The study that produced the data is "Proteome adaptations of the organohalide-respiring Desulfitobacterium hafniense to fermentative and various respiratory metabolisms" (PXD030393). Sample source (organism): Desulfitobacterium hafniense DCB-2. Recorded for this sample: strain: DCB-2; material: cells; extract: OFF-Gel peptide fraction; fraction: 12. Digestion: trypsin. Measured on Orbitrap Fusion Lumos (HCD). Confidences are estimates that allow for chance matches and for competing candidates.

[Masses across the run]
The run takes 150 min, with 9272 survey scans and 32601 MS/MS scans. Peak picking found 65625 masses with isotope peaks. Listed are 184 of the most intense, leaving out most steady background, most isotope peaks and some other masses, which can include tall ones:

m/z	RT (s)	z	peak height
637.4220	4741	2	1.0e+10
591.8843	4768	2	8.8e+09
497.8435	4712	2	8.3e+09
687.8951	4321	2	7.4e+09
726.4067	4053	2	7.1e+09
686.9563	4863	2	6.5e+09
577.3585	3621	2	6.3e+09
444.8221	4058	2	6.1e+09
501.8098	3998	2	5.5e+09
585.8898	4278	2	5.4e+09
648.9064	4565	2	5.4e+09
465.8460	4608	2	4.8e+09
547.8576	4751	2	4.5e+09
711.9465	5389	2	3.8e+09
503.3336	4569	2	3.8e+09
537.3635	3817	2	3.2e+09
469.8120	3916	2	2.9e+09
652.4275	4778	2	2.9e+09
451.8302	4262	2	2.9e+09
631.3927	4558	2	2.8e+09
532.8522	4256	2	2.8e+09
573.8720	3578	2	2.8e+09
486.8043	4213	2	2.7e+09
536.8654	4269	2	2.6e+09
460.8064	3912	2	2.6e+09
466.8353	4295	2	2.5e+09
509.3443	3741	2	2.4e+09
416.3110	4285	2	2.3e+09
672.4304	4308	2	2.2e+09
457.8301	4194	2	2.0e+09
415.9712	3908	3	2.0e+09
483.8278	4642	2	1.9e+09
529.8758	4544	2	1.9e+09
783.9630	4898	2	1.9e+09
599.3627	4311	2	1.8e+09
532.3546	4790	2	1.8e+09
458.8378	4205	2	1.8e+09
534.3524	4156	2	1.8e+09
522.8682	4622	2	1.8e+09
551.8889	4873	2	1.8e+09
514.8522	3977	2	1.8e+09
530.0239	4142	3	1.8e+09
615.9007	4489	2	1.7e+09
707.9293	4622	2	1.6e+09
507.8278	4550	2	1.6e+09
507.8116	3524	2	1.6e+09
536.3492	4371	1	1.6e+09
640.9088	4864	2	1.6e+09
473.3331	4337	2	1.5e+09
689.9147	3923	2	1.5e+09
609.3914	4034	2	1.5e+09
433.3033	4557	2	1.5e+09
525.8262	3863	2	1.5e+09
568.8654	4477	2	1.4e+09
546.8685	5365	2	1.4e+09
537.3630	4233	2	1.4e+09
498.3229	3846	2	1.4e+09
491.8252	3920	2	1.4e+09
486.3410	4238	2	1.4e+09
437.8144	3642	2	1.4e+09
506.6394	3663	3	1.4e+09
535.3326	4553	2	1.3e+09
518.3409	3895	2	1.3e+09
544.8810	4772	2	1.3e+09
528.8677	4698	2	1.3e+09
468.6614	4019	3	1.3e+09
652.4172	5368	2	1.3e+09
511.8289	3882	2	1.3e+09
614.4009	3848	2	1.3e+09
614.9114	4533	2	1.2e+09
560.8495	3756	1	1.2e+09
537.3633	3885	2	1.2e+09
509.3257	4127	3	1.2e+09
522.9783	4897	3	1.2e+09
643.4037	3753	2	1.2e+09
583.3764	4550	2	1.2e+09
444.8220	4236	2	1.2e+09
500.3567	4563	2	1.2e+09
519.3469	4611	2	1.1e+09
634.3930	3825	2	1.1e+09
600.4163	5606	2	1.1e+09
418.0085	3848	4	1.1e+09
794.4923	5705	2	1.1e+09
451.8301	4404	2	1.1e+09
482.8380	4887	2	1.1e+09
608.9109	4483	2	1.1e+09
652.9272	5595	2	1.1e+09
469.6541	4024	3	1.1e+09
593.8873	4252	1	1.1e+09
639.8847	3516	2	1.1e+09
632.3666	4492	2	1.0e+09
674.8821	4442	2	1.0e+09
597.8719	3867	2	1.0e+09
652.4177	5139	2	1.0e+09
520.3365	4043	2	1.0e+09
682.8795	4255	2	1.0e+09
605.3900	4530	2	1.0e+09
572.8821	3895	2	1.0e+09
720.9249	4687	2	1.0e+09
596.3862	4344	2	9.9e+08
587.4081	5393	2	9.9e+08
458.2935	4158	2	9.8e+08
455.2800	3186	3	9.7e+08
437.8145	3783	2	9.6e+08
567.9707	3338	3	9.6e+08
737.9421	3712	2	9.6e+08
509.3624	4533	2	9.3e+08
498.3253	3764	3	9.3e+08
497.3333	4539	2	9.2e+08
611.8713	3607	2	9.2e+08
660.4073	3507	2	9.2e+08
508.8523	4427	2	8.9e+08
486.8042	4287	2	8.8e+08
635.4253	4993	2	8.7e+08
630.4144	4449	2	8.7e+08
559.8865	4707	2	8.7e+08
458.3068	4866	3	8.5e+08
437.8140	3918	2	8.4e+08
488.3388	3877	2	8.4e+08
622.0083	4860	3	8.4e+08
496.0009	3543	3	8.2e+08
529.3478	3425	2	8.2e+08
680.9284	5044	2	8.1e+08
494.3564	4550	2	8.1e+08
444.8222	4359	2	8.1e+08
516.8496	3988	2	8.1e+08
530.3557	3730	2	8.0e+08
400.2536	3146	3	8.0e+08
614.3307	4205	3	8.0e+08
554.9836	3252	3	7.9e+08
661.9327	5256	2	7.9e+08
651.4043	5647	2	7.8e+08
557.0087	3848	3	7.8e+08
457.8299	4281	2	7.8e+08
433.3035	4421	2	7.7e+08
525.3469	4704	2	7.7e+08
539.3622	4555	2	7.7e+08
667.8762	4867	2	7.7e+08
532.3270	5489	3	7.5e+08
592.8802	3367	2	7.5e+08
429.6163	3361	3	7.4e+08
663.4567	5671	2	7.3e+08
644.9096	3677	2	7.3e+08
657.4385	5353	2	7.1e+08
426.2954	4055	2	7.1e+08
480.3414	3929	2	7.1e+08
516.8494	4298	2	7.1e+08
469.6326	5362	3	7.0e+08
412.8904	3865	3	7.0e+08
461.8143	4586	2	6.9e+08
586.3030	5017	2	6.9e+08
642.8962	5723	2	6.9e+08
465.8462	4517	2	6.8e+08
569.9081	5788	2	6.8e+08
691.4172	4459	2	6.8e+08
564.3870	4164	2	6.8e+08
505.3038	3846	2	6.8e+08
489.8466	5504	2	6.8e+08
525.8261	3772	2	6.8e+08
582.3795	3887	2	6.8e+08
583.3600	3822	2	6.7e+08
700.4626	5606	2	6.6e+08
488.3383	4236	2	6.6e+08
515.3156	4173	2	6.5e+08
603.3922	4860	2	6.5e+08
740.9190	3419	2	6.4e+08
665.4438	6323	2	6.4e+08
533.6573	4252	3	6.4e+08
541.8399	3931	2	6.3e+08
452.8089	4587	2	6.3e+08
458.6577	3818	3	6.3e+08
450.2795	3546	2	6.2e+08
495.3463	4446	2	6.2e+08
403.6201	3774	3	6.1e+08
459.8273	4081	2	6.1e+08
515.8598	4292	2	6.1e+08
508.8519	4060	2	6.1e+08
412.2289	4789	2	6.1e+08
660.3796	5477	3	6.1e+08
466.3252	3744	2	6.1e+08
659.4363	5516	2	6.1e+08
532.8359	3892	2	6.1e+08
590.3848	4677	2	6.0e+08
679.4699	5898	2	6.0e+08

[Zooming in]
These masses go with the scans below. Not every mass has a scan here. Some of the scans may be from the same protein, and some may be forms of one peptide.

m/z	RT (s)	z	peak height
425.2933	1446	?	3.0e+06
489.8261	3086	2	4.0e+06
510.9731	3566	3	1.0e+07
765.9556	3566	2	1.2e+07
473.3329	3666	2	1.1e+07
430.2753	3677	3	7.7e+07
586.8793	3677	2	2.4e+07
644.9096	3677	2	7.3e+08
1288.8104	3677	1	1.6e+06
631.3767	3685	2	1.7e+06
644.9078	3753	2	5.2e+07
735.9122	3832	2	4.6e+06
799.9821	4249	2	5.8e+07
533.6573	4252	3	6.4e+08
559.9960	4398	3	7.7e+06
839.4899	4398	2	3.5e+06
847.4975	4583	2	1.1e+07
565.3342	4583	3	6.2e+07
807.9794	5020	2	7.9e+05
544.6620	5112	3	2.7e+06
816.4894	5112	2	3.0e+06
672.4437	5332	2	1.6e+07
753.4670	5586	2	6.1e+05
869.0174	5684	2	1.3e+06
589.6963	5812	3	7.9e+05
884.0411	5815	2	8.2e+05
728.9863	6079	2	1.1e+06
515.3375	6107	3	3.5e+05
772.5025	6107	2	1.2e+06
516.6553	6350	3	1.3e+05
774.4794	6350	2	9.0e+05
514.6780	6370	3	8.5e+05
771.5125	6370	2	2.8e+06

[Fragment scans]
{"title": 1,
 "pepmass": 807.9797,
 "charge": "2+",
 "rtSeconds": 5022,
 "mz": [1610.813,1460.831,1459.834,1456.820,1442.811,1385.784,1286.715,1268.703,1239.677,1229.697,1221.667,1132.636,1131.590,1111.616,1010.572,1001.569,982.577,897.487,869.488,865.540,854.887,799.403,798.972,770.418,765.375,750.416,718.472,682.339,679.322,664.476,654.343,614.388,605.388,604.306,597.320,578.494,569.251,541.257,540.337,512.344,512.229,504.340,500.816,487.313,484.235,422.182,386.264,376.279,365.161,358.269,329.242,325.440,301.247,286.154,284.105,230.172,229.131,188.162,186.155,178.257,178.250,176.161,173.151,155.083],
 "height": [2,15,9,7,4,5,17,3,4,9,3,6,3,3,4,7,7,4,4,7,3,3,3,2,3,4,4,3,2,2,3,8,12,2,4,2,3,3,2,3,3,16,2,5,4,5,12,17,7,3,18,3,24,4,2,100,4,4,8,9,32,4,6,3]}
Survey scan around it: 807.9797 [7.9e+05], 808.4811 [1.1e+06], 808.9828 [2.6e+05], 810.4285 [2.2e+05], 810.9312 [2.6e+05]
Annotation: y1 = 376.279; y2 = 504.340; y3 = 605.388; y4 = 718.472; y5 = 865.540; y8 = 1132.636; y9 = 1229.697; y10 = 1286.715; b1 = 329.242; b2 = 386.264; b4 = 540.337; b6 = 750.416; b7 = 897.487; b8 = 1010.572; b9 = 1111.616; b10 = 1239.677; y2-NH3 = 487.313; y6-NH3 = 1001.569; y10-H2O = 1268.703; b10-H2O = 1221.667; a1 = 301.247; a2 = 358.269; a4 = 512.344; a7 = 869.488; a8 = 982.577; p-H2O++ = 798.972; internal-PGGH[Oxidation] = 365.161; internal-PGGH[Oxidation]F = 512.229; tag ion = 230.172
Interpretation: [TMT6plex]-VGPGGH[Oxidation]FLTQK[TMT6plex] (medium); [TMT6plex]-VGP[Oxidation]GGHFLTQK[TMT6plex] (very low)
The site of the modification is ambiguous.
Source protein: Glycine betaine methyltransferase (mtgB, Q24SP7), if the peptide is right

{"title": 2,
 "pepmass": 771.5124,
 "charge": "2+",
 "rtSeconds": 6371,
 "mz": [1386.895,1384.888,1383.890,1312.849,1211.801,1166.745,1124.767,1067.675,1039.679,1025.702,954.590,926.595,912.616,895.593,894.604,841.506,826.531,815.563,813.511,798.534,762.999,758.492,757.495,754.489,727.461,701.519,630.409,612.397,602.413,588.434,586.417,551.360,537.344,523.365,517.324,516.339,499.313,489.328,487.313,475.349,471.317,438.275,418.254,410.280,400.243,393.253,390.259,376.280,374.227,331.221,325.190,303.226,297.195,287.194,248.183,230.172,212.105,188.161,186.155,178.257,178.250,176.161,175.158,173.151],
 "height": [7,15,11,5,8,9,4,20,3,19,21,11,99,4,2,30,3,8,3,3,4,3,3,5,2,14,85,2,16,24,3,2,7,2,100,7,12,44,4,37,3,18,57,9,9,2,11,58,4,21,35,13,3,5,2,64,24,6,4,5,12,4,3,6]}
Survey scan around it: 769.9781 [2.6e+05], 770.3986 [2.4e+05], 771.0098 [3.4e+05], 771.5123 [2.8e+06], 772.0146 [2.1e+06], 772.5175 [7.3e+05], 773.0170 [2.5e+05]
Annotation: y1 = 376.280; y2 = 475.349; y3 = 588.434; y4 = 701.519; y5 = 815.563; y6 = 912.616; y7 = 1025.702; y8 = 1124.767; y9 = 1211.801; b1 = 331.221; b2 = 418.254; b3 = 517.324; b4 = 630.409; b5 = 727.461; b6 = 841.506; b7 = 954.590; b8 = 1067.675; b9 = 1166.745; y5-NH3 = 798.534; y6-NH3 = 895.593; b2-H2O = 400.243; b3-H2O = 499.313; b4-H2O = 612.397; a1 = 303.226; a2 = 390.259; a3 = 489.328; a4 = 602.413; a6 = 813.511; a7 = 926.595; a8 = 1039.679; p-NH3++ = 762.999; internal-PN = 212.105; internal-LPN = 325.190; internal-LPNL = 438.275; internal-PNLLV = 537.344; tag ion = 230.172
Interpretation: [TMT6plex]-TSVLPNLLVK[TMT6plex] (high)
Source protein: Putative gluconeogenesis factor (Dhaf_4721, B8FXW5)

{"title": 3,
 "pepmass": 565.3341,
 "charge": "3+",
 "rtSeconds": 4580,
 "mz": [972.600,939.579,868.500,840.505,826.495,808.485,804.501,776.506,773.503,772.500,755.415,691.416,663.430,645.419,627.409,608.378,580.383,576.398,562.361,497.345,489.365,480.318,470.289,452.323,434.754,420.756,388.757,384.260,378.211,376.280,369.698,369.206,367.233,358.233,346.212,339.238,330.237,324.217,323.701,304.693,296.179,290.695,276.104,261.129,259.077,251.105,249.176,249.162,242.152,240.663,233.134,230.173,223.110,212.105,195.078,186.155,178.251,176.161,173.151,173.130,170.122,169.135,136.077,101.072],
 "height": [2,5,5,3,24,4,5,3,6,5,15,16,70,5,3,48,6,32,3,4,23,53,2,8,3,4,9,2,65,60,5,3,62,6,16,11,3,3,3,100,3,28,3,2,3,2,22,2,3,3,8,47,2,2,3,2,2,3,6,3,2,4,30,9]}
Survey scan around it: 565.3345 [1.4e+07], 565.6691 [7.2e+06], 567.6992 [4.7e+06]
Annotation: y1 = 376.280; y2 = 489.365; y3 = 576.398; y4 = 663.430; y5 = 826.495; y6 = 939.579; y6++ = 470.289; b1 = 367.233; b2 = 480.318; b2++ = 240.663; b3 = 608.378; b3++ = 304.693; b4 = 755.415; b4++ = 378.211; b5 = 868.500; b5++ = 434.754; y4-H2O = 645.419; y5-H2O = 808.485; b3-NH3++ = 296.179; b4-CH4SO = 691.416; b4-H2O++ = 369.206; b4-NH3++ = 369.698; b5-CH4SO = 804.501; a1 = 339.238; a2 = 452.323; a3 = 580.383; a5 = 840.505; internal-YS-CO = 223.110; internal-M[Oxidation]L-CO = 233.134; internal-LQ = 242.152; internal-YS = 251.105; internal-M[Oxidation]L = 261.129; internal-QM[Oxidation] = 276.104; imm(Q) = 101.072; imm(Y) = 136.077; tag ion = 230.173
Interpretation: [TMT6plex]-HLQM[Oxidation]LYSSIK[TMT6plex] (high)
Source protein: Glycine betaine methyltransferase (mtgB, Q24SP7)

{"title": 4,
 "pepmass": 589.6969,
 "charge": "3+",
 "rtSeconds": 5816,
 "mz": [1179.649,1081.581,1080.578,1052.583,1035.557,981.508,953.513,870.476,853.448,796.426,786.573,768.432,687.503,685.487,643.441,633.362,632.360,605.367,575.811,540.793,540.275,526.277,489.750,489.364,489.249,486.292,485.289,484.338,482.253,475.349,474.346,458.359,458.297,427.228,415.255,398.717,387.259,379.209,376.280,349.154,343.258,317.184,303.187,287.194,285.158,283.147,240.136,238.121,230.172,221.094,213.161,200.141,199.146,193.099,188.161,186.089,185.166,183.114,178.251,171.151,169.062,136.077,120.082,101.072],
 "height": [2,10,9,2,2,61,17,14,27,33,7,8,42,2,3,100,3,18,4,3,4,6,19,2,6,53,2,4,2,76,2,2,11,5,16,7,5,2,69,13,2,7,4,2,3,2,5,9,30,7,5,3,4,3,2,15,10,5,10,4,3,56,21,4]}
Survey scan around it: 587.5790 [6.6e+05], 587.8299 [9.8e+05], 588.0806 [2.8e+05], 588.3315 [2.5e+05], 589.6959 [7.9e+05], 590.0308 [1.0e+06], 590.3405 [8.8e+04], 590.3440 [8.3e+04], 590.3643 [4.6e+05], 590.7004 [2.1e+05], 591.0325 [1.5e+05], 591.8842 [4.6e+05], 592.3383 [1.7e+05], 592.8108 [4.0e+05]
Annotation: y1 = 376.280; y2 = 475.349; y4 = 687.503; y5 = 786.573; b1 = 287.194; b2 = 415.255; b3 = 486.292; b4 = 633.362; b5 = 796.426; b6 = 853.448; b7 = 981.508; b8 = 1080.578; b9 = 1179.649; a2 = 387.259; a3 = 458.297; a4 = 605.367; a5 = 768.432; a7 = 953.513; a8 = 1052.583; internal-VV-CO = 171.151; internal-VL-CO = 185.166; internal-GQ = 186.089; internal-YG-CO = 193.099; internal-VV = 199.146; internal-VL = 213.161; internal-YG = 221.094; internal-GQV = 285.158; internal-YGQ = 349.154; imm(Q) = 101.072; imm(F) = 120.082; imm(Y) = 136.077; tag ion = 230.172; b8 isotope = 1081.581
Interpretation: [TMT6plex]-GQAFYGQVVLVK[TMT6plex] (high)
Source protein: PhoH family protein (Dhaf_3602, B8FQT2)

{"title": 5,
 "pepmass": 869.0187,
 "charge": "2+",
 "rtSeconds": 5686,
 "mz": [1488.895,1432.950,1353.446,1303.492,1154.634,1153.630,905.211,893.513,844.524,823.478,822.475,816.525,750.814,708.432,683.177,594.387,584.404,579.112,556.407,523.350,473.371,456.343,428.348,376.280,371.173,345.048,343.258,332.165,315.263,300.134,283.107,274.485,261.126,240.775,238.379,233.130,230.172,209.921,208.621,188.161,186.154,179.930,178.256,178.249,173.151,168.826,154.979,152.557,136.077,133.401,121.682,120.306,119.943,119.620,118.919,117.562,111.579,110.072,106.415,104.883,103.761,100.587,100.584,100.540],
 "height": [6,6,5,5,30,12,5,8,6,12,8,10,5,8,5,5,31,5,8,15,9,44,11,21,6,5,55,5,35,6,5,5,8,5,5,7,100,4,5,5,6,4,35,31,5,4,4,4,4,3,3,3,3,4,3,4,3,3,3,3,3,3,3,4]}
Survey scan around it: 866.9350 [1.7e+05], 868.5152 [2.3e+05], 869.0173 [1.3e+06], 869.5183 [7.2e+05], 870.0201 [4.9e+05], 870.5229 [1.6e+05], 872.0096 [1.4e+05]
Annotation: y1 = 376.280; y2 = 523.350; y3 = 594.387; y4 = 708.432; y5 = 822.475; y6 = 893.513; y8 = 1153.630; b1 = 343.258; b2 = 456.343; b3 = 584.404; b5 = 844.524; a1 = 315.263; a2 = 428.348; a3 = 556.407; a5 = 816.525; internal-ANN = 300.134; internal-PYA = 332.165; internal-ANNA = 371.173; imm(Y) = 136.077; tag ion = 230.172
Interpretation: [TMT6plex]-LLQPYANNAFK[TMT6plex] (high)
Source protein: GTP-binding protein (Dhaf_4096, B8FTL3)

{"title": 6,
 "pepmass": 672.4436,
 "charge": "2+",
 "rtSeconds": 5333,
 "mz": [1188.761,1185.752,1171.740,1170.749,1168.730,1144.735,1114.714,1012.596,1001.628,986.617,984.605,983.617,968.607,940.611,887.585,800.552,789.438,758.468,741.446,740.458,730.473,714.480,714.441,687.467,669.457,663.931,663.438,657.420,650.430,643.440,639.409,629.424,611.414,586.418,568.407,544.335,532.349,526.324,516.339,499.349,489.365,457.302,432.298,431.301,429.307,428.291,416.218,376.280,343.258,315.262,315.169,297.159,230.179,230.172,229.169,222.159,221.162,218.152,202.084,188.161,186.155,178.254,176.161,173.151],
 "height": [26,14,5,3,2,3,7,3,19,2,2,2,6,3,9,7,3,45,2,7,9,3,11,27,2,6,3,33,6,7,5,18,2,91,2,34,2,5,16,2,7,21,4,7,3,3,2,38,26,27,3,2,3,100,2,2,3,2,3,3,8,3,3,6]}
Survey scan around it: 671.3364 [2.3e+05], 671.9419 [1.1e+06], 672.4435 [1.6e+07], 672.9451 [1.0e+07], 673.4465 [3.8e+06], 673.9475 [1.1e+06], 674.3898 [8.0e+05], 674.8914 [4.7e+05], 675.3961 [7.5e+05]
Annotation: y1 = 376.280; y2 = 489.365; y3 = 586.418; y4 = 687.467; y5 = 800.552; y6 = 887.585; y7 = 1001.628; b1 = 343.258; b2 = 457.302; b3 = 544.335; b4 = 657.420; b5 = 758.468; b7 = 968.607; y3-H2O = 568.407; y4-H2O = 669.457; y7-H2O = 983.617; y7-NH3 = 984.605; b3-H2O = 526.324; b4-H2O = 639.409; b5-H2O = 740.458; b5-NH3 = 741.446; a1 = 315.262; a2 = 429.307; a3 = 516.339; a4 = 629.424; a5 = 730.473; a7 = 940.611; p-H2O++ = 663.438; p-NH3++ = 663.931; internal-NS = 202.084; internal-NSL-H2O = 297.159; internal-NSL = 315.169; internal-NSLT = 416.218; tag ion = 230.172
Interpretation: [TMT6plex]-INSLTPLK[TMT6plex] (high)
Source protein: Glycine betaine methyltransferase (mtgB, Q24SP7)

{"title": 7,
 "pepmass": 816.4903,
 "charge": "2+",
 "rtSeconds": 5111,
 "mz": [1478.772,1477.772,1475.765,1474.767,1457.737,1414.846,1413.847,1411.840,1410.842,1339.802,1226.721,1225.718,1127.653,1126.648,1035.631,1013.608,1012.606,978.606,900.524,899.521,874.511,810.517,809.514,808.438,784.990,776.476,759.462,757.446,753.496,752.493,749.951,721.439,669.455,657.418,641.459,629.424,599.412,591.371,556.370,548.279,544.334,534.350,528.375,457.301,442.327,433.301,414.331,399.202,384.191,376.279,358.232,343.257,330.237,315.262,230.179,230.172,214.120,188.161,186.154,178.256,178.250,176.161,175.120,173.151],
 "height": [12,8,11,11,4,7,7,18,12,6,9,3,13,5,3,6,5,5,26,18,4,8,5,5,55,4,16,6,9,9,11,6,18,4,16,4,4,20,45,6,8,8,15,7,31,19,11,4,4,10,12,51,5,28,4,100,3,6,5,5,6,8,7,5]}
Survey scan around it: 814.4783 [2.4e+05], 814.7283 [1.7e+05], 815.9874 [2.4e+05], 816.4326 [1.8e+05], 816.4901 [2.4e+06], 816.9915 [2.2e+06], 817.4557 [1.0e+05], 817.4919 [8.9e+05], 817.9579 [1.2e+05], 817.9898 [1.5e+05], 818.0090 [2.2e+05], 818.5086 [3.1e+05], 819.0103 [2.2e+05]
Annotation: y1 = 376.279; y2 = 433.301; y3 = 534.350; y4 = 591.371; y6 = 759.462; b1 = 343.257; b2 = 442.327; b3 = 556.370; b4 = 669.455; y8-CH4SO = 899.521; y9-CH4SO = 1012.606; y10-CH4SO = 1126.648; y11-CH4SO = 1225.718; b5-CH4SO = 752.493; b6-CH4SO = 809.514; a1 = 315.262; a2 = 414.331; a3 = 528.375; a4 = 641.459; internal-PAGTG = 384.191; tag ion = 230.172
Interpretation: [TMT6plex]-LVNLM[Oxidation]GPAGTGK[TMT6plex] (high)
Source protein: PhoH family protein (Dhaf_3602, B8FQT2)

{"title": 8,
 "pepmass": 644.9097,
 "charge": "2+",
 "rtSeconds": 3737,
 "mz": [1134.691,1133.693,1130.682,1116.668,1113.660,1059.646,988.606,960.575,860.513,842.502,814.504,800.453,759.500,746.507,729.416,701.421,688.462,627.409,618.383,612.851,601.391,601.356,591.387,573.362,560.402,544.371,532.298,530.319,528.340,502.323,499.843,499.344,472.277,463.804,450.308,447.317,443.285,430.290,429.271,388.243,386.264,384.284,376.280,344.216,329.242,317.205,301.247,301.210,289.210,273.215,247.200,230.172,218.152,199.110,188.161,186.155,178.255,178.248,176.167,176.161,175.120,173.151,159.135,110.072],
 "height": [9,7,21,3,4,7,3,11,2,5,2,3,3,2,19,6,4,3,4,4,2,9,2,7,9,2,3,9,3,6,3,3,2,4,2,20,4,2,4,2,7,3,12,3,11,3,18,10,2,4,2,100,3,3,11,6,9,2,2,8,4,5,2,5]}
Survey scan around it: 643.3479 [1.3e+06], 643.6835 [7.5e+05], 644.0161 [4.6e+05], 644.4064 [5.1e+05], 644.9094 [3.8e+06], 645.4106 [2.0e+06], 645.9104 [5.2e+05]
Annotation: y1 = 376.280; y2 = 447.317; y8 = 988.606; b1 = 301.210; b3 = 429.271; b4 = 528.340; b5 = 627.409; b7 = 842.502; y2-NH3 = 430.290; a1 = 273.215; a7 = 814.504; tag ion = 230.172
Interpretation: [TMT6plex]-AAGVVTNAK[TMT6plex] (fairly high)
Source protein: Prepilin-type N-terminal cleavage/methylation domain-containing protein (Dhaf_3556, B8FQB3)

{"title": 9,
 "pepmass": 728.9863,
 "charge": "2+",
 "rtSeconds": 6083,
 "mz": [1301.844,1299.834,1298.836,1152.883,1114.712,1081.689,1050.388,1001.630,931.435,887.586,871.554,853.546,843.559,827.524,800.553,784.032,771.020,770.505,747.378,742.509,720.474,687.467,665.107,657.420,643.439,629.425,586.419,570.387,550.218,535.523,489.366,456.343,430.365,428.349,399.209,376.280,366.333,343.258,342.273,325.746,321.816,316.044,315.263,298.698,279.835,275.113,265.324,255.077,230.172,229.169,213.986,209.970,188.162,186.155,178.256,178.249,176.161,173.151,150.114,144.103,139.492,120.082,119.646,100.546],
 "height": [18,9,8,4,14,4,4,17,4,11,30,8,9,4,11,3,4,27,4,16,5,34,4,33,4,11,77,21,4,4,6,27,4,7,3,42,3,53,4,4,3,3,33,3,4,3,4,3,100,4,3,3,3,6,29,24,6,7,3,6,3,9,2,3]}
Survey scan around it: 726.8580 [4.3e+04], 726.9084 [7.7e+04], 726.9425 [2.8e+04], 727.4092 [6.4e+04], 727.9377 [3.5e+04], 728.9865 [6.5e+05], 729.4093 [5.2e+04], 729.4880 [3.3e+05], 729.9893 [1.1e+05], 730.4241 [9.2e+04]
Compared with scan 6, this peptide measures about 113.09 Da heavier. The peaks in common include that scan's b1, y1, y2, y3, y4, y5, y6 and y7. Shifted by that mass: that scan's b2 to 570.387 (b3 here), b3 to 657.420 (b4 here), b4 to 770.505 (b5 here), b5 to 871.554 (b6 here), b7 to 1081.689 (b8 here).
Annotation: y1 = 376.280; y2 = 489.366; y3 = 586.419; y4 = 687.467; y5 = 800.553; y6 = 887.586; y7 = 1001.630; y8 = 1114.712; b1 = 343.258; b2 = 456.343; b3 = 570.387; b4 = 657.420; b5 = 770.505; b6 = 871.554; b8 = 1081.689; b6-H2O = 853.546; a1 = 315.263; a2 = 428.349; a4 = 629.425; a5 = 742.509; a6 = 843.559; p-NH3++ = 720.474; tag ion = 230.172
Interpretation: [TMT6plex]-LINSLTPLK[TMT6plex] (high)
Source protein: Glycine betaine methyltransferase (mtgB, Q24SP7)

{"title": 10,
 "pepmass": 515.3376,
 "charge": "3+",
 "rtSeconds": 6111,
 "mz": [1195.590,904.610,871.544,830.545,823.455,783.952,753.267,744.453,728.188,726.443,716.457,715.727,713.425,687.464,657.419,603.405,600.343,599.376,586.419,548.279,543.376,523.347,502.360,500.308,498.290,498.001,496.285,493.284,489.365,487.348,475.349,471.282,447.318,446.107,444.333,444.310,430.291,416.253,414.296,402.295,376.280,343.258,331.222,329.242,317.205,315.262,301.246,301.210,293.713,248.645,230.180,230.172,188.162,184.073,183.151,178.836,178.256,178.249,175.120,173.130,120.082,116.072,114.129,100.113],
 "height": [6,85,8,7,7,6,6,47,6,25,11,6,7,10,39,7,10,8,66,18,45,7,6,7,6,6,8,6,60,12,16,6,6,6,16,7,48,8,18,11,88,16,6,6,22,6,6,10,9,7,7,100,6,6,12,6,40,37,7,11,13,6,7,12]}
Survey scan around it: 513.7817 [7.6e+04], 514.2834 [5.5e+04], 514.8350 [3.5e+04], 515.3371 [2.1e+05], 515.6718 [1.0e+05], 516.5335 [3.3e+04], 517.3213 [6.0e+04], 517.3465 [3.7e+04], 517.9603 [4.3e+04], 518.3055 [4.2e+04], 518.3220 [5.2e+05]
Compared with scan 9, this peptide measures about 87.03 Da heavier. Shared peaks include that scan's y1, y2, y3 and y4. Moved by the same mass: that scan's b1 to 430.291 (b2 here), b2 to 543.376 (b3 here), b3 to 657.419 (b4 here), b4 to 744.453 (b5 here).
Annotation: y1 = 376.280; y2 = 489.365; y3 = 586.419; y3++ = 293.713; y4 = 687.464; b1 = 317.205; b2 = 430.291; b3 = 543.376; b4 = 657.419; b5 = 744.453; b5-H2O = 726.443; a2 = 402.295; a5 = 716.457; tag ion = 230.172
Interpretation: [TMT6plex]-SLINSLTPLK[TMT6plex] (high)
Source protein: Glycine betaine methyltransferase (mtgB, Q24SP7)

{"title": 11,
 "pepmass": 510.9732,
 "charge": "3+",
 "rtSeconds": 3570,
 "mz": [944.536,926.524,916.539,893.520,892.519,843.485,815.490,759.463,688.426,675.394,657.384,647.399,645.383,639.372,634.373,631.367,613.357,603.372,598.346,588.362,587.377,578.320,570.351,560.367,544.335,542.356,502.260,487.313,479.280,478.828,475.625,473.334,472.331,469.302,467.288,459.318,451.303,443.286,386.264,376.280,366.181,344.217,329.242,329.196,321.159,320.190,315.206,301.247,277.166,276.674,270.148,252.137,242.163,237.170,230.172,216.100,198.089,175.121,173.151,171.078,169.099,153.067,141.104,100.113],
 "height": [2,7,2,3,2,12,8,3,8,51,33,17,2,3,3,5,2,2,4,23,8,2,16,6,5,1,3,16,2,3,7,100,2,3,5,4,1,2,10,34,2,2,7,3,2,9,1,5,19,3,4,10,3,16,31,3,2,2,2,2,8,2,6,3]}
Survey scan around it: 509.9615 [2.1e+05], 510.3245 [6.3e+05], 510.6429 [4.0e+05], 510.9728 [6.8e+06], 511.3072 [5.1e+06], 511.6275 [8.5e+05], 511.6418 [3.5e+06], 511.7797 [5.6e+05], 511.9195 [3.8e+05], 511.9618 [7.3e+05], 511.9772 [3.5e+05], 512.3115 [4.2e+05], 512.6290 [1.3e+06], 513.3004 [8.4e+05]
Annotation: y1 = 376.280; y2 = 473.334; y2++ = 237.170; y3 = 587.377; y4 = 688.426; y5 = 759.463; b1 = 329.242; b2 = 386.264; b3 = 487.313; b4 = 588.362; b5 = 675.394; b7 = 843.485; b8 = 944.536; b3-H2O = 469.302; b4-H2O = 570.351; b5-H2O = 657.384; b8-H2O = 926.524; a1 = 301.247; a3 = 459.318; a4 = 560.367; a5 = 647.399; a7 = 815.490; a8 = 916.539; internal-PA-CO = 141.104; internal-PA = 169.099; internal-TN-H2O = 198.089; internal-TN = 216.100; internal-PAT-H2O = 252.137; internal-PAT = 270.148; tag ion = 230.172
Interpretation: [TMT6plex]-VGTTSPATNPK[TMT6plex] (high)
Source protein: Prepilin-type N-terminal cleavage/methylation domain-containing protein (Dhaf_3556, B8FQB3)

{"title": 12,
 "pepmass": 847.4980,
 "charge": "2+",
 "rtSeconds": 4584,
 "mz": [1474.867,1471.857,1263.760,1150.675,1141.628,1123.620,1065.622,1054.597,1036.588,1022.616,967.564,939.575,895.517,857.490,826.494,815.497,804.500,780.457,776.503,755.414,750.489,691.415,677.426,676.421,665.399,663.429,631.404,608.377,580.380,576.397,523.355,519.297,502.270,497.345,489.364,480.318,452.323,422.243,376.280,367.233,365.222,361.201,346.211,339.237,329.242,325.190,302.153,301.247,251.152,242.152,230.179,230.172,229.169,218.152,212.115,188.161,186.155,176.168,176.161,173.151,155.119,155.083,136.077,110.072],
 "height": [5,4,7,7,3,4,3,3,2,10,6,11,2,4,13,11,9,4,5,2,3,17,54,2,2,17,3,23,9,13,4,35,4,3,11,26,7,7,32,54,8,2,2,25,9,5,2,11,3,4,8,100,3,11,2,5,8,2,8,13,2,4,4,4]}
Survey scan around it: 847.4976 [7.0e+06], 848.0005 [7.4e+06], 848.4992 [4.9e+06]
The same neutral mass as scan 3, at another charge and at about the same time. Recurring here: that scan's b3, b4, y1, y2, y3, y4, y5 and y6.
Annotation: y1 = 376.280; y2 = 489.364; y3 = 576.397; y4 = 663.429; y5 = 826.494; y6 = 939.575; b1 = 367.233; b2 = 480.318; b3 = 608.377; b4 = 755.414; y7-CH4SO = 1022.616; y8-CH4SO = 1150.675; y9-CH4SO = 1263.760; b4-CH4SO = 691.415; b5-CH4SO = 804.500; b6-CH4SO = 967.564; b7-CH4SO = 1054.597; b8-CH4SO = 1141.628; a1 = 339.237; a2 = 452.323; a3 = 580.380; p-CH4SO++ = 815.497; internal-LQM[Oxidation]L = 502.270; imm(H) = 110.072; imm(Y) = 136.077; tag ion = 230.172
Interpretation: [TMT6plex]-HLQM[Oxidation]LYSSIK[TMT6plex] (high)
Source protein: Glycine betaine methyltransferase (mtgB, Q24SP7)

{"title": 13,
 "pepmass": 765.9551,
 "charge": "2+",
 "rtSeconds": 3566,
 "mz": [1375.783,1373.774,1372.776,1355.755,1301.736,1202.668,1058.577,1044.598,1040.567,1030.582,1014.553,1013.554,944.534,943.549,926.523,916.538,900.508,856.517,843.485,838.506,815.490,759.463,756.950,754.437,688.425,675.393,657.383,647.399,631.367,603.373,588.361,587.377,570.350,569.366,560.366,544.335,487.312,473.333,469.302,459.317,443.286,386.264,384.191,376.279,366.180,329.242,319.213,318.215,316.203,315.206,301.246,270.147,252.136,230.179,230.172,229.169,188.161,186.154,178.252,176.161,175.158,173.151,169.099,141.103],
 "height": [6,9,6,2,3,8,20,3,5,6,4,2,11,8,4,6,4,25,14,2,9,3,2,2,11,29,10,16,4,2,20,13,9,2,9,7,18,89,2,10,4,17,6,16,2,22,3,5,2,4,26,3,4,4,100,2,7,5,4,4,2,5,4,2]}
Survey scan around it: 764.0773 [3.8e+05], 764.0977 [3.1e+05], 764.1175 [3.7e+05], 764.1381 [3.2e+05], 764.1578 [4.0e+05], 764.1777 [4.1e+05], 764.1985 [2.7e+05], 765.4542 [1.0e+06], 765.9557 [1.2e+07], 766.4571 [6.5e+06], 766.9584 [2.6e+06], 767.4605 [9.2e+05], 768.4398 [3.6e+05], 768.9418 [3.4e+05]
The same neutral mass as scan 11, in a different charge state and at about the same time. The peaks in common include scan 11's b5, b7, b8, y1, y2, y3, y4 and y5.
Annotation: y1 = 376.279; y2 = 473.333; y3 = 587.377; y4 = 688.425; y5 = 759.463; y6 = 856.517; y7 = 943.549; y8 = 1044.598; y10 = 1202.668; b1 = 329.242; b2 = 386.264; b3 = 487.312; b4 = 588.361; b5 = 675.393; b7 = 843.485; b8 = 944.534; b9 = 1058.577; y3-H2O = 569.366; y6-H2O = 838.506; b3-H2O = 469.302; b4-H2O = 570.350; b5-H2O = 657.383; b6-H2O = 754.437; b8-H2O = 926.523; b9-H2O = 1040.567; a1 = 301.246; a3 = 459.317; a4 = 560.366; a5 = 647.399; a7 = 815.490; a8 = 916.538; a9 = 1030.582; p-H2O++ = 756.950; internal-PA-CO = 141.103; internal-PA = 169.099; internal-PAT-H2O = 252.136; internal-PAT = 270.147; internal-PATN = 384.191; tag ion = 230.172
Interpretation: [TMT6plex]-VGTTSPATNPK[TMT6plex] (high)
Source protein: Prepilin-type N-terminal cleavage/methylation domain-containing protein (Dhaf_3556, B8FQB3)

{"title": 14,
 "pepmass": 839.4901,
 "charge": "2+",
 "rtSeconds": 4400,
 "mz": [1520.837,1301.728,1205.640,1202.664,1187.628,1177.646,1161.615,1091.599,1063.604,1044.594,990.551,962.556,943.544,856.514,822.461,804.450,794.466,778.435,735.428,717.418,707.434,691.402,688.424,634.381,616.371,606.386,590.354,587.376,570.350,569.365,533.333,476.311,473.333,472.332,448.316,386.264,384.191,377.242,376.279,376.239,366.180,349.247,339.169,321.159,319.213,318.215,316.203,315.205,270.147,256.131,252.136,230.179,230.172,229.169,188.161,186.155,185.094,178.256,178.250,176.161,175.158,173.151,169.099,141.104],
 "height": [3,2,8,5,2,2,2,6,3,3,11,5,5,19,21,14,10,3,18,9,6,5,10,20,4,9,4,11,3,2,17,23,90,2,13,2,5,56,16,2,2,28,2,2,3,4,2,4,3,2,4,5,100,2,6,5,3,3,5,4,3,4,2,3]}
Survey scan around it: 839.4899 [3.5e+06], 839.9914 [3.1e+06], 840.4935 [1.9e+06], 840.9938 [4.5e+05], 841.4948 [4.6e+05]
Relative to scan 11, this peptide measures about 147.07 Da heavier. Shared peaks include scan 11's y1, y2, y3 and y4. Shifted by that mass: that scan's b1 to 476.311 (b2 here), b2 to 533.333 (b3 here), b3 to 634.381 (b4 here), b4 to 735.428 (b5 here), b5 to 822.461 (b6 here).
Annotation: y1 = 376.279; y2 = 473.333; y3 = 587.376; y4 = 688.424; y6 = 856.514; y7 = 943.544; y8 = 1044.594; y10 = 1202.664; y11 = 1301.728; b1 = 377.242; b2 = 476.311; b3 = 533.333; b4 = 634.381; b5 = 735.428; b6 = 822.461; b8 = 990.551; b9 = 1091.599; b10 = 1205.640; y3-H2O = 569.365; y3-NH3 = 570.350; b4-H2O = 616.371; b5-H2O = 717.418; b6-H2O = 804.450; b10-H2O = 1187.628; a1 = 349.247; a2 = 448.316; a4 = 606.386; a5 = 707.434; a6 = 794.466; a8 = 962.556; a9 = 1063.604; a10 = 1177.646; internal-PA-CO = 141.104; internal-PA = 169.099; internal-SP = 185.094; internal-PAT-H2O = 252.136; internal-SPA = 256.131; internal-PAT = 270.147; internal-PATN = 384.191; tag ion = 230.172
Interpretation: [TMT6plex]-FVGTTSPATNPK[TMT6plex] (high)
Source protein: Prepilin-type N-terminal cleavage/methylation domain-containing protein (Dhaf_3556, B8FQB3)

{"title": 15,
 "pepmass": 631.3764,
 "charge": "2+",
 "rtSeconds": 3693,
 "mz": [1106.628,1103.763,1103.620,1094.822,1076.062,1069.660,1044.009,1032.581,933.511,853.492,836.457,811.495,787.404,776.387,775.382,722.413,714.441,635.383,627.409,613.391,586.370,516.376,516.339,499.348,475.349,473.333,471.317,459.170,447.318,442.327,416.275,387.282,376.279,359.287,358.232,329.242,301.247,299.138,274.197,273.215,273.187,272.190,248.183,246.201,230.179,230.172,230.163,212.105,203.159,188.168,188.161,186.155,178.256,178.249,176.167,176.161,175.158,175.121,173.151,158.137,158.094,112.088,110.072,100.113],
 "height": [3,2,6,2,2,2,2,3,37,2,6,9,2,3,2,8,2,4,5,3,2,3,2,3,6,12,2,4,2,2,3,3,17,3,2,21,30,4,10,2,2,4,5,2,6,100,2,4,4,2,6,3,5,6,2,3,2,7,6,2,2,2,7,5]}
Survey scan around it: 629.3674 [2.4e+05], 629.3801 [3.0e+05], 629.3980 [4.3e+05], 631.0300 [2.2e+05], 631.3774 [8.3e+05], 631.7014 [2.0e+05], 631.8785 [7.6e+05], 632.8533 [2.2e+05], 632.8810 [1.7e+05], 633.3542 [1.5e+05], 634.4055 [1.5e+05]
Annotation: y1 = 376.279; y2 = 475.349; y3 = 635.383; y4 = 722.413; y5 = 836.457; y6 = 933.511; b1 = 329.242; b5 = 787.404; a1 = 301.247; internal-PNS = 299.138; internal-PNSC[Carbamidomethyl] = 459.170; tag ion = 230.172
Interpretation: [TMT6plex]-VPNSC[Carbamidomethyl]VK[TMT6plex] (high)
Source protein: PhoH family protein (Dhaf_3602, B8FQT2)

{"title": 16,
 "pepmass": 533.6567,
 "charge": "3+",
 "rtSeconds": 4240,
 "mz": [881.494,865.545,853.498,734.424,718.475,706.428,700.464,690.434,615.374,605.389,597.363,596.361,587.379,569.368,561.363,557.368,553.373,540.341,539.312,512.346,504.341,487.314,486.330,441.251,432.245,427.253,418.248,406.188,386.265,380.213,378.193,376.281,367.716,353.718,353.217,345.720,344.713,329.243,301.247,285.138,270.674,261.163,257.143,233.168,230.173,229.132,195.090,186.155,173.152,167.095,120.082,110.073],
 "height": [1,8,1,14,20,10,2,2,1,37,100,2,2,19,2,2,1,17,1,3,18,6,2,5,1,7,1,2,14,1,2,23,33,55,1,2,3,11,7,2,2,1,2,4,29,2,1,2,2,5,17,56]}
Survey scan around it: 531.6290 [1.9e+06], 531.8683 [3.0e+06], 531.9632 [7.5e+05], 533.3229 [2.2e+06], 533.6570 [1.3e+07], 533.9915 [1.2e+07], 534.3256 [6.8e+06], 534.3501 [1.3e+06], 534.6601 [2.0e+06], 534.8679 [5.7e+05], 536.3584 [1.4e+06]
Annotation: y1 = 376.281; y2 = 504.341; y3 = 605.389; y4 = 718.475; y5 = 865.545; b1 = 329.243; b2 = 386.265; b4 = 540.341; b5 = 597.363; b6 = 734.424; b6++ = 367.716; b7 = 881.494; b7++ = 441.251; y2-H2O = 486.330; y2-NH3 = 487.314; y3-H2O = 587.379; y4-H2O = 700.464; b7-H2O++ = 432.245; b9-H2O++ = 539.312; a1 = 301.247; a4 = 512.346; a5 = 569.368; a6 = 706.428; a7 = 853.498; internal-GH-CO = 167.095; internal-GH = 195.090; internal-FL-CO = 233.168; internal-HF-CO = 257.143; internal-FL = 261.163; internal-HF = 285.138; imm(H) = 110.073; imm(F) = 120.082; tag ion = 230.173
Interpretation: [TMT6plex]-VGPGGHFLTQK[TMT6plex] (high)
Source protein: Glycine betaine methyltransferase (mtgB, Q24SP7)

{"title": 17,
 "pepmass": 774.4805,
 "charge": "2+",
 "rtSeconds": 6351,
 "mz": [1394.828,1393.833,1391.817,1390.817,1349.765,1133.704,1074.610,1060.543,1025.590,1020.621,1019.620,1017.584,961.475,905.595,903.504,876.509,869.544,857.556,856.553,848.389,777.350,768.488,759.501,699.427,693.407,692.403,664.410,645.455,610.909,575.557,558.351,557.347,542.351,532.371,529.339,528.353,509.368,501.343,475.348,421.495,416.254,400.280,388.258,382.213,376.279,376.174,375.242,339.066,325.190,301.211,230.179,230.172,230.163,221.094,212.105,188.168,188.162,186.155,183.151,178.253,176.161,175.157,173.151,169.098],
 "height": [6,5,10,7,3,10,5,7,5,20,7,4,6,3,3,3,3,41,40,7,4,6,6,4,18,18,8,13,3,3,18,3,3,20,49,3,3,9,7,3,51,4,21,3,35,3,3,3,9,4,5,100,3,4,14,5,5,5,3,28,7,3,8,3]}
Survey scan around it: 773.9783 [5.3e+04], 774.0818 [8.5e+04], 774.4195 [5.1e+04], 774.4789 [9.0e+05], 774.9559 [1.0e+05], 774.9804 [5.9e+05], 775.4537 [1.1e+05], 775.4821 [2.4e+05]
Annotation: y1 = 376.279; y2 = 475.348; y3 = 532.371; y4 = 645.455; y5 = 759.501; y6 = 856.553; y7 = 1019.620; b1 = 416.254; b2 = 529.339; b3 = 692.403; b5 = 903.504; a1 = 388.258; a2 = 501.343; a3 = 664.410; internal-PNL = 325.190; internal-PNLG = 382.213; tag ion = 230.172; y6 isotope = 857.556
Interpretation: [TMT6plex]-WLYPNLGVK[TMT6plex] (high)
Source protein: Putative gluconeogenesis factor (Dhaf_4721, B8FXW5)

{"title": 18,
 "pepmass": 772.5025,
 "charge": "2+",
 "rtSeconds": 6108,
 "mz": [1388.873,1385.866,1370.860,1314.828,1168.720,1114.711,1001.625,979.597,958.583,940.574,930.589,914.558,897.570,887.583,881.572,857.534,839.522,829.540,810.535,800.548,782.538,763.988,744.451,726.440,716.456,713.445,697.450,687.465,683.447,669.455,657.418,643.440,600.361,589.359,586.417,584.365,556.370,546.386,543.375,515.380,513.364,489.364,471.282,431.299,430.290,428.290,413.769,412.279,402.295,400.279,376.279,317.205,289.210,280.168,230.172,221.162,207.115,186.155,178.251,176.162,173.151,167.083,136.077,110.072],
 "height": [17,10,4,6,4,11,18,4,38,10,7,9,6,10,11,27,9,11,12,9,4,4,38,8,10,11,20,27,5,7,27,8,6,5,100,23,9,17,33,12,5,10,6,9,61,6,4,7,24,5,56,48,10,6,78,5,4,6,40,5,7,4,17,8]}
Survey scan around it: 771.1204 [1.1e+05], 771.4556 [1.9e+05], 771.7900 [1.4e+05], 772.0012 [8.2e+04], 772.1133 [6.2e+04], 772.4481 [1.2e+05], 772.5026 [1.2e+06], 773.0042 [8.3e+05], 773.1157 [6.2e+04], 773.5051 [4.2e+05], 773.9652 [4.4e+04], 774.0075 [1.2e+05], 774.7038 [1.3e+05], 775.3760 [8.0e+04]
The same neutral mass as scan 10, in a different charge state and at about the same time. Shared peaks include that scan's b2, b3, b4, b5, y1, y2, y3 and y4.
Annotation: y1 = 376.279; y2 = 489.364; y3 = 586.417; y4 = 687.465; y5 = 800.548; y6 = 887.583; y7 = 1001.625; y8 = 1114.711; b1 = 317.205; b2 = 430.290; b3 = 543.375; b4 = 657.418; b5 = 744.451; b6 = 857.534; b7 = 958.583; b9 = 1168.720; y4-H2O = 669.455; y5-H2O = 782.538; b2-H2O = 412.279; b5-H2O = 726.440; b6-H2O = 839.522; b7-H2O = 940.574; a1 = 289.210; a2 = 402.295; a3 = 515.380; a5 = 716.456; a6 = 829.540; a7 = 930.589; p-NH3++ = 763.988; tag ion = 230.172
Interpretation: [TMT6plex]-SLINSLTPLK[TMT6plex] (high)
Source protein: Glycine betaine methyltransferase (mtgB, Q24SP7)

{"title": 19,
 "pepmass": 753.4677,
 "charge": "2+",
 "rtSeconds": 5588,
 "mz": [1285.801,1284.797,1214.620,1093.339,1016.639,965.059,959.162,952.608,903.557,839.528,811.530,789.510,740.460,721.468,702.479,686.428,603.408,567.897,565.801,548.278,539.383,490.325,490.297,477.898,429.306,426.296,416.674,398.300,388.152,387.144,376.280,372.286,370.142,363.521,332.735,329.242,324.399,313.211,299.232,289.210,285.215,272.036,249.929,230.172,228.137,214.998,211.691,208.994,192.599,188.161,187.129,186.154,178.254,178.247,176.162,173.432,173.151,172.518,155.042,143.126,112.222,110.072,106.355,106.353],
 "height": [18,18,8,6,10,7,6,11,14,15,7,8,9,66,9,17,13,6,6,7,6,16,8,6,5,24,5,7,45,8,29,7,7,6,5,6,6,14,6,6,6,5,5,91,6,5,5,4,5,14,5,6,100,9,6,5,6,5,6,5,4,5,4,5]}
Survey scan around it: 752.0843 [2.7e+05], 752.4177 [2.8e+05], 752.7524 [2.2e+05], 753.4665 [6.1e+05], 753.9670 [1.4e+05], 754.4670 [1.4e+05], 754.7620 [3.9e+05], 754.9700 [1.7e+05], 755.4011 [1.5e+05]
Annotation: y1 = 376.280; y2 = 490.325; y3 = 603.408; y4 = 702.479; y5 = 789.510; y6 = 903.557; y7 = 1016.639; b2 = 490.297; b2-CH4SO = 426.296; b3-CH4SO = 539.383; b5-CH4SO = 740.460; b6-CH4SO = 839.528; b7-CH4SO = 952.608; p-CH4SO++ = 721.468; tag ion = 230.172
Interpretation: [TMT6plex]-M[Oxidation]LINSVLNK[TMT6plex] (fairly high)
Source protein: Oligopeptide/dipeptide ABC transporter, ATPase subunit (Dhaf_0338, B8G1N2)

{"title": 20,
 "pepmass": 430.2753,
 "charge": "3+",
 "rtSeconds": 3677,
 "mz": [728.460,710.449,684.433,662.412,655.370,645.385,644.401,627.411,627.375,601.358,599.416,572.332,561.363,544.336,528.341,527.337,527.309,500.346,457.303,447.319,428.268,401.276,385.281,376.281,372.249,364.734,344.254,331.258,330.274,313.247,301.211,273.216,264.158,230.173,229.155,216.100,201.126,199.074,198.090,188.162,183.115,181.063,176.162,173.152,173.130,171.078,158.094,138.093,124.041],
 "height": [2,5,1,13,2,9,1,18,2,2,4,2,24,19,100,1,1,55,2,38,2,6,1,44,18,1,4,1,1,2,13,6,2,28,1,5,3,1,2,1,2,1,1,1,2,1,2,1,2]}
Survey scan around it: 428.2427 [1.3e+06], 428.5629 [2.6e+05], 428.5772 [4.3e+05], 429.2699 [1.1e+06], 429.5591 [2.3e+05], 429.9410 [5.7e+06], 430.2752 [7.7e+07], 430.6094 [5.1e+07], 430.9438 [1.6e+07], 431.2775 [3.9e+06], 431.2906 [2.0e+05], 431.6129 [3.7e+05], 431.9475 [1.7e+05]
Same neutral mass as scan 8, at another charge. Shared peaks include that scan's b1, b4, b5, y1 and y2.
Annotation: y1 = 376.281; y2 = 447.319; y3 = 561.363; y4 = 662.412; b1 = 301.211; b2 = 372.249; b4 = 528.341; b5 = 627.411; b6 = 728.460; y3-NH3 = 544.336; y4-H2O = 644.401; y4-NH3 = 645.385; b6-H2O = 710.449; a1 = 273.216; a2 = 344.254; a3 = 401.276; a4 = 500.346; a5 = 599.416; internal-VT-CO = 173.130; internal-VT-H2O = 183.115; internal-TN-H2O = 198.090; internal-VT = 201.126; internal-TN = 216.100; tag ion = 230.173
Interpretation: [TMT6plex]-AAGVVTNAK[TMT6plex] (high)
Source protein: Prepilin-type N-terminal cleavage/methylation domain-containing protein (Dhaf_3556, B8FQB3)

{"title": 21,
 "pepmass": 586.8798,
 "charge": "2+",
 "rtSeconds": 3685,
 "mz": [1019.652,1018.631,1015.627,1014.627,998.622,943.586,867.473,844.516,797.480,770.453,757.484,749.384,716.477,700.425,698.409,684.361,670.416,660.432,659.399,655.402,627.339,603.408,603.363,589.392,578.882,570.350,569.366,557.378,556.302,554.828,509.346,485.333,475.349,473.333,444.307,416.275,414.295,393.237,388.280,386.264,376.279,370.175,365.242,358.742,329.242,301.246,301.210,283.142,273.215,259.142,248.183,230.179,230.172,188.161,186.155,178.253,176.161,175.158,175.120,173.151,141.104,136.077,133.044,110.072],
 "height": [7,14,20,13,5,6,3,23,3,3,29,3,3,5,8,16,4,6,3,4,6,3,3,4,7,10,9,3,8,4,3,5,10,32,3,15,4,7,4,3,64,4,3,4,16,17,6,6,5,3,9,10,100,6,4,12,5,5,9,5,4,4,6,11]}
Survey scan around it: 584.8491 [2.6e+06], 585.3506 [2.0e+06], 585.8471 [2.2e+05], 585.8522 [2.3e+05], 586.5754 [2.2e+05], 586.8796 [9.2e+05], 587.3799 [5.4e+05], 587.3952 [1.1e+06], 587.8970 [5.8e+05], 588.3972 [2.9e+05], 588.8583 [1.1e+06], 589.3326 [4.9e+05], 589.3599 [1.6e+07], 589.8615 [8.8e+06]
Annotation: y1 = 376.279; y2 = 475.349; y3 = 603.408; y4 = 660.432; y5 = 757.484; y6 = 844.516; b1 = 329.242; b2 = 416.275; b4 = 570.350; b5 = 698.409; b6 = 797.480; a1 = 301.246; a2 = 388.280; a3 = 485.333; a5 = 670.416; internal-PGQ = 283.142; internal-SPGQ = 370.175; tag ion = 230.172
Interpretation: [TMT6plex]-VSPGQVK[TMT6plex] (fairly high)
Source protein: Hydrogenase large subunit domain protein (Dhaf_0996, B8FYG9)

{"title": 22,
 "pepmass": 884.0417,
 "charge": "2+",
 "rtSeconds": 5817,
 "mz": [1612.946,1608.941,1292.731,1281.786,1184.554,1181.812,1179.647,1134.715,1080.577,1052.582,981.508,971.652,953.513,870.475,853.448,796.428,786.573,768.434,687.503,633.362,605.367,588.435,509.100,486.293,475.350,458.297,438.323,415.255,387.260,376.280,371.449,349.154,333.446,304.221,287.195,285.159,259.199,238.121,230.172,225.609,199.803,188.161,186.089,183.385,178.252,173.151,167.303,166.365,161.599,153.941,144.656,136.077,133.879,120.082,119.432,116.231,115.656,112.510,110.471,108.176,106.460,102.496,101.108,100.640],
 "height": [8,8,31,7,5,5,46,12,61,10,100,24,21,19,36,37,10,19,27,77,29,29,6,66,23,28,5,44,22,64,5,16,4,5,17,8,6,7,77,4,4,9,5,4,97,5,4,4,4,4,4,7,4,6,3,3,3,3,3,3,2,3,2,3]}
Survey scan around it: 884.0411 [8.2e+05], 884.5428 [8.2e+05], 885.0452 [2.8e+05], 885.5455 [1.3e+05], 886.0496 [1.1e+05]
Same neutral mass as scan 4, in a different charge state and at about the same time. Shared peaks include scan 4's b6, b7, b8, b9, y1, y2, y4 and y5.
Annotation: y1 = 376.280; y2 = 475.350; y3 = 588.435; y4 = 687.503; y5 = 786.573; y7 = 971.652; y8 = 1134.715; y9 = 1281.786; b1 = 287.195; b2 = 415.255; b3 = 486.293; b4 = 633.362; b5 = 796.428; b6 = 853.448; b7 = 981.508; b8 = 1080.577; b9 = 1179.647; b10 = 1292.731; a1 = 259.199; a2 = 387.260; a3 = 458.297; a4 = 605.367; a5 = 768.434; a7 = 953.513; a8 = 1052.582; internal-GQ = 186.089; internal-GQV = 285.159; internal-YGQ = 349.154; imm(F) = 120.082; imm(Y) = 136.077; tag ion = 230.172
Interpretation: [TMT6plex]-GQAFYGQVVLVK[TMT6plex] (high)
Source protein: PhoH family protein (Dhaf_3602, B8FQT2)

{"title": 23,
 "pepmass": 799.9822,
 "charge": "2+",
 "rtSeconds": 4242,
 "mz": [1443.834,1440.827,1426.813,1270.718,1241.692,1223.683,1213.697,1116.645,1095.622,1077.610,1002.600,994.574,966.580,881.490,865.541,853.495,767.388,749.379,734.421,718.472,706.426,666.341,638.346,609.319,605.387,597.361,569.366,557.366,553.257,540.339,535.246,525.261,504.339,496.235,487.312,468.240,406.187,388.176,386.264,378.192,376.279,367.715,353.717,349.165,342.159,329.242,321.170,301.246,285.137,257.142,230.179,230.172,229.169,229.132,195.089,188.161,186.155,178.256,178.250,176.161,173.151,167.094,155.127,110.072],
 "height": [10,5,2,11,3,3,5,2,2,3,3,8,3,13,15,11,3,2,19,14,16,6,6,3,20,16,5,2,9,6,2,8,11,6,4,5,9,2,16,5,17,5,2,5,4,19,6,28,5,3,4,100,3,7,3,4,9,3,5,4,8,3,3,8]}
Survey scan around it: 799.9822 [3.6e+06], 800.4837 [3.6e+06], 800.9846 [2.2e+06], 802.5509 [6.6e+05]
Same neutral mass as scan 16, at another charge and at about the same time. The peaks in common include that scan's b6, b6++, b7, y1, y2, y3, y4 and y5.
Annotation: y1 = 376.279; y2 = 504.339; y3 = 605.387; y4 = 718.472; y5 = 865.541; y6 = 1002.600; y8 = 1116.645; y9 = 1213.697; y10 = 1270.718; b1 = 329.242; b2 = 386.264; b4 = 540.339; b5 = 597.361; b6 = 734.421; b6++ = 367.715; b7 = 881.490; b8 = 994.574; b9 = 1095.622; b10 = 1223.683; y2-NH3 = 487.312; b9-H2O = 1077.610; a1 = 301.246; a5 = 569.366; a6 = 706.426; a7 = 853.495; a8 = 966.580; internal-GH-CO = 167.094; internal-GH = 195.089; internal-HF-CO = 257.142; internal-HF = 285.137; internal-GHF = 342.159; internal-PGGH = 349.165; internal-PGGHF = 496.235; internal-PGGHFL = 609.319; imm(H) = 110.072; tag ion = 230.172
Interpretation: [TMT6plex]-VGPGGHFLTQK[TMT6plex] (high)
Source protein: Glycine betaine methyltransferase (mtgB, Q24SP7)

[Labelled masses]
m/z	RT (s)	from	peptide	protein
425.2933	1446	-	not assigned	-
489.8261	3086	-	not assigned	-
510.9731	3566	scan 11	[TMT6plex]-VGTTSPATNPK[TMT6plex]	Prepilin-type N-terminal cleavage/methylation domain-containing protein (B8FQB3)
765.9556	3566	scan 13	[TMT6plex]-VGTTSPATNPK[TMT6plex]	Prepilin-type N-terminal cleavage/methylation domain-containing protein (B8FQB3)
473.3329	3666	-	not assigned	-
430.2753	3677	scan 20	[TMT6plex]-AAGVVTNAK[TMT6plex]	Prepilin-type N-terminal cleavage/methylation domain-containing protein (B8FQB3)
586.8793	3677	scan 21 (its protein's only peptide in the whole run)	[TMT6plex]-VSPGQVK[TMT6plex]	Hydrogenase large subunit domain protein (B8FYG9) (rests on one peptide)
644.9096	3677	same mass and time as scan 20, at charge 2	[TMT6plex]-AAGVVTNAK[TMT6plex]	Prepilin-type N-terminal cleavage/methylation domain-containing protein (B8FQB3)
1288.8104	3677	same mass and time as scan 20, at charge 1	[TMT6plex]-AAGVVTNAK[TMT6plex]	Prepilin-type N-terminal cleavage/methylation domain-containing protein (B8FQB3)
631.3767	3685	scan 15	[TMT6plex]-VPNSC[Carbamidomethyl]VK[TMT6plex]	PhoH family protein (B8FQT2)
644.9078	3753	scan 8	[TMT6plex]-AAGVVTNAK[TMT6plex]	Prepilin-type N-terminal cleavage/methylation domain-containing protein (B8FQB3)
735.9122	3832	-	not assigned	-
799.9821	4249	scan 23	[TMT6plex]-VGPGGHFLTQK[TMT6plex]	mtgB
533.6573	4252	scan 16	[TMT6plex]-VGPGGHFLTQK[TMT6plex]	mtgB
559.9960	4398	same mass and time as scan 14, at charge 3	[TMT6plex]-FVGTTSPATNPK[TMT6plex]	Prepilin-type N-terminal cleavage/methylation domain-containing protein (B8FQB3)
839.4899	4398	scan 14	[TMT6plex]-FVGTTSPATNPK[TMT6plex]	Prepilin-type N-terminal cleavage/methylation domain-containing protein (B8FQB3)
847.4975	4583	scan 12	[TMT6plex]-HLQM[Oxidation]LYSSIK[TMT6plex]	mtgB
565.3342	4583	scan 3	[TMT6plex]-HLQM[Oxidation]LYSSIK[TMT6plex]	mtgB
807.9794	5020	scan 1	[TMT6plex]-VGPGGH[Oxidation]FLTQK[TMT6plex] (uncertain)	mtgB, if the peptide is right
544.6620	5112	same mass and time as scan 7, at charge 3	[TMT6plex]-LVNLM[Oxidation]GPAGTGK[TMT6plex]	PhoH family protein (B8FQT2)
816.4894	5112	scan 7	[TMT6plex]-LVNLM[Oxidation]GPAGTGK[TMT6plex]	PhoH family protein (B8FQT2)
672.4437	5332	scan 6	[TMT6plex]-INSLTPLK[TMT6plex]	mtgB
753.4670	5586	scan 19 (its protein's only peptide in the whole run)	[TMT6plex]-M[Oxidation]LINSVLNK[TMT6plex]	Oligopeptide/dipeptide ABC transporter, ATPase subunit (B8G1N2) (rests on one peptide)
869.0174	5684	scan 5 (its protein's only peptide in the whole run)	[TMT6plex]-LLQPYANNAFK[TMT6plex]	GTP-binding protein (B8FTL3) (rests on one peptide)
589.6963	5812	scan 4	[TMT6plex]-GQAFYGQVVLVK[TMT6plex]	PhoH family protein (B8FQT2)
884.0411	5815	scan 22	[TMT6plex]-GQAFYGQVVLVK[TMT6plex]	PhoH family protein (B8FQT2)
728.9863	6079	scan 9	[TMT6plex]-LINSLTPLK[TMT6plex]	mtgB
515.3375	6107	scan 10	[TMT6plex]-SLINSLTPLK[TMT6plex]	mtgB
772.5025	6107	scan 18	[TMT6plex]-SLINSLTPLK[TMT6plex]	mtgB
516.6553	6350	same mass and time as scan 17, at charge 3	[TMT6plex]-WLYPNLGVK[TMT6plex]	Putative gluconeogenesis factor (B8FXW5)
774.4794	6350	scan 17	[TMT6plex]-WLYPNLGVK[TMT6plex]	Putative gluconeogenesis factor (B8FXW5)
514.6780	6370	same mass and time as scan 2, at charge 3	[TMT6plex]-TSVLPNLLVK[TMT6plex]	Putative gluconeogenesis factor (B8FXW5)
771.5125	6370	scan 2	[TMT6plex]-TSVLPNLLVK[TMT6plex]	Putative gluconeogenesis factor (B8FXW5)

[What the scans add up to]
- Scans 2 and 17: 2 peptides of Putative gluconeogenesis factor (Dhaf_4721, B8FXW5). These scans cover residues 15-23 and 308-317 of its 457 residues.
- Scans 3, 6, 9, 10, 12, 16, 18 and 23: 5 peptides of Glycine betaine methyltransferase (mtgB, Q24SP7). These scans cover residues 149-158, 199-208 and 396-406 of its 479 residues. Scan 1 may belong here too.
- Scans 4, 7, 15 and 22: 3 peptides of PhoH family protein (Dhaf_3602, B8FQT2). These scans cover residues 182-188, 242-253 and 416-427 of its 441 residues.
- Scans 8, 11, 13, 14 and 20: 3 peptides of Prepilin-type N-terminal cleavage/methylation domain-containing protein (Dhaf_3556, B8FQB3). These scans cover residues 42-50 and 81-92 of its 153 residues.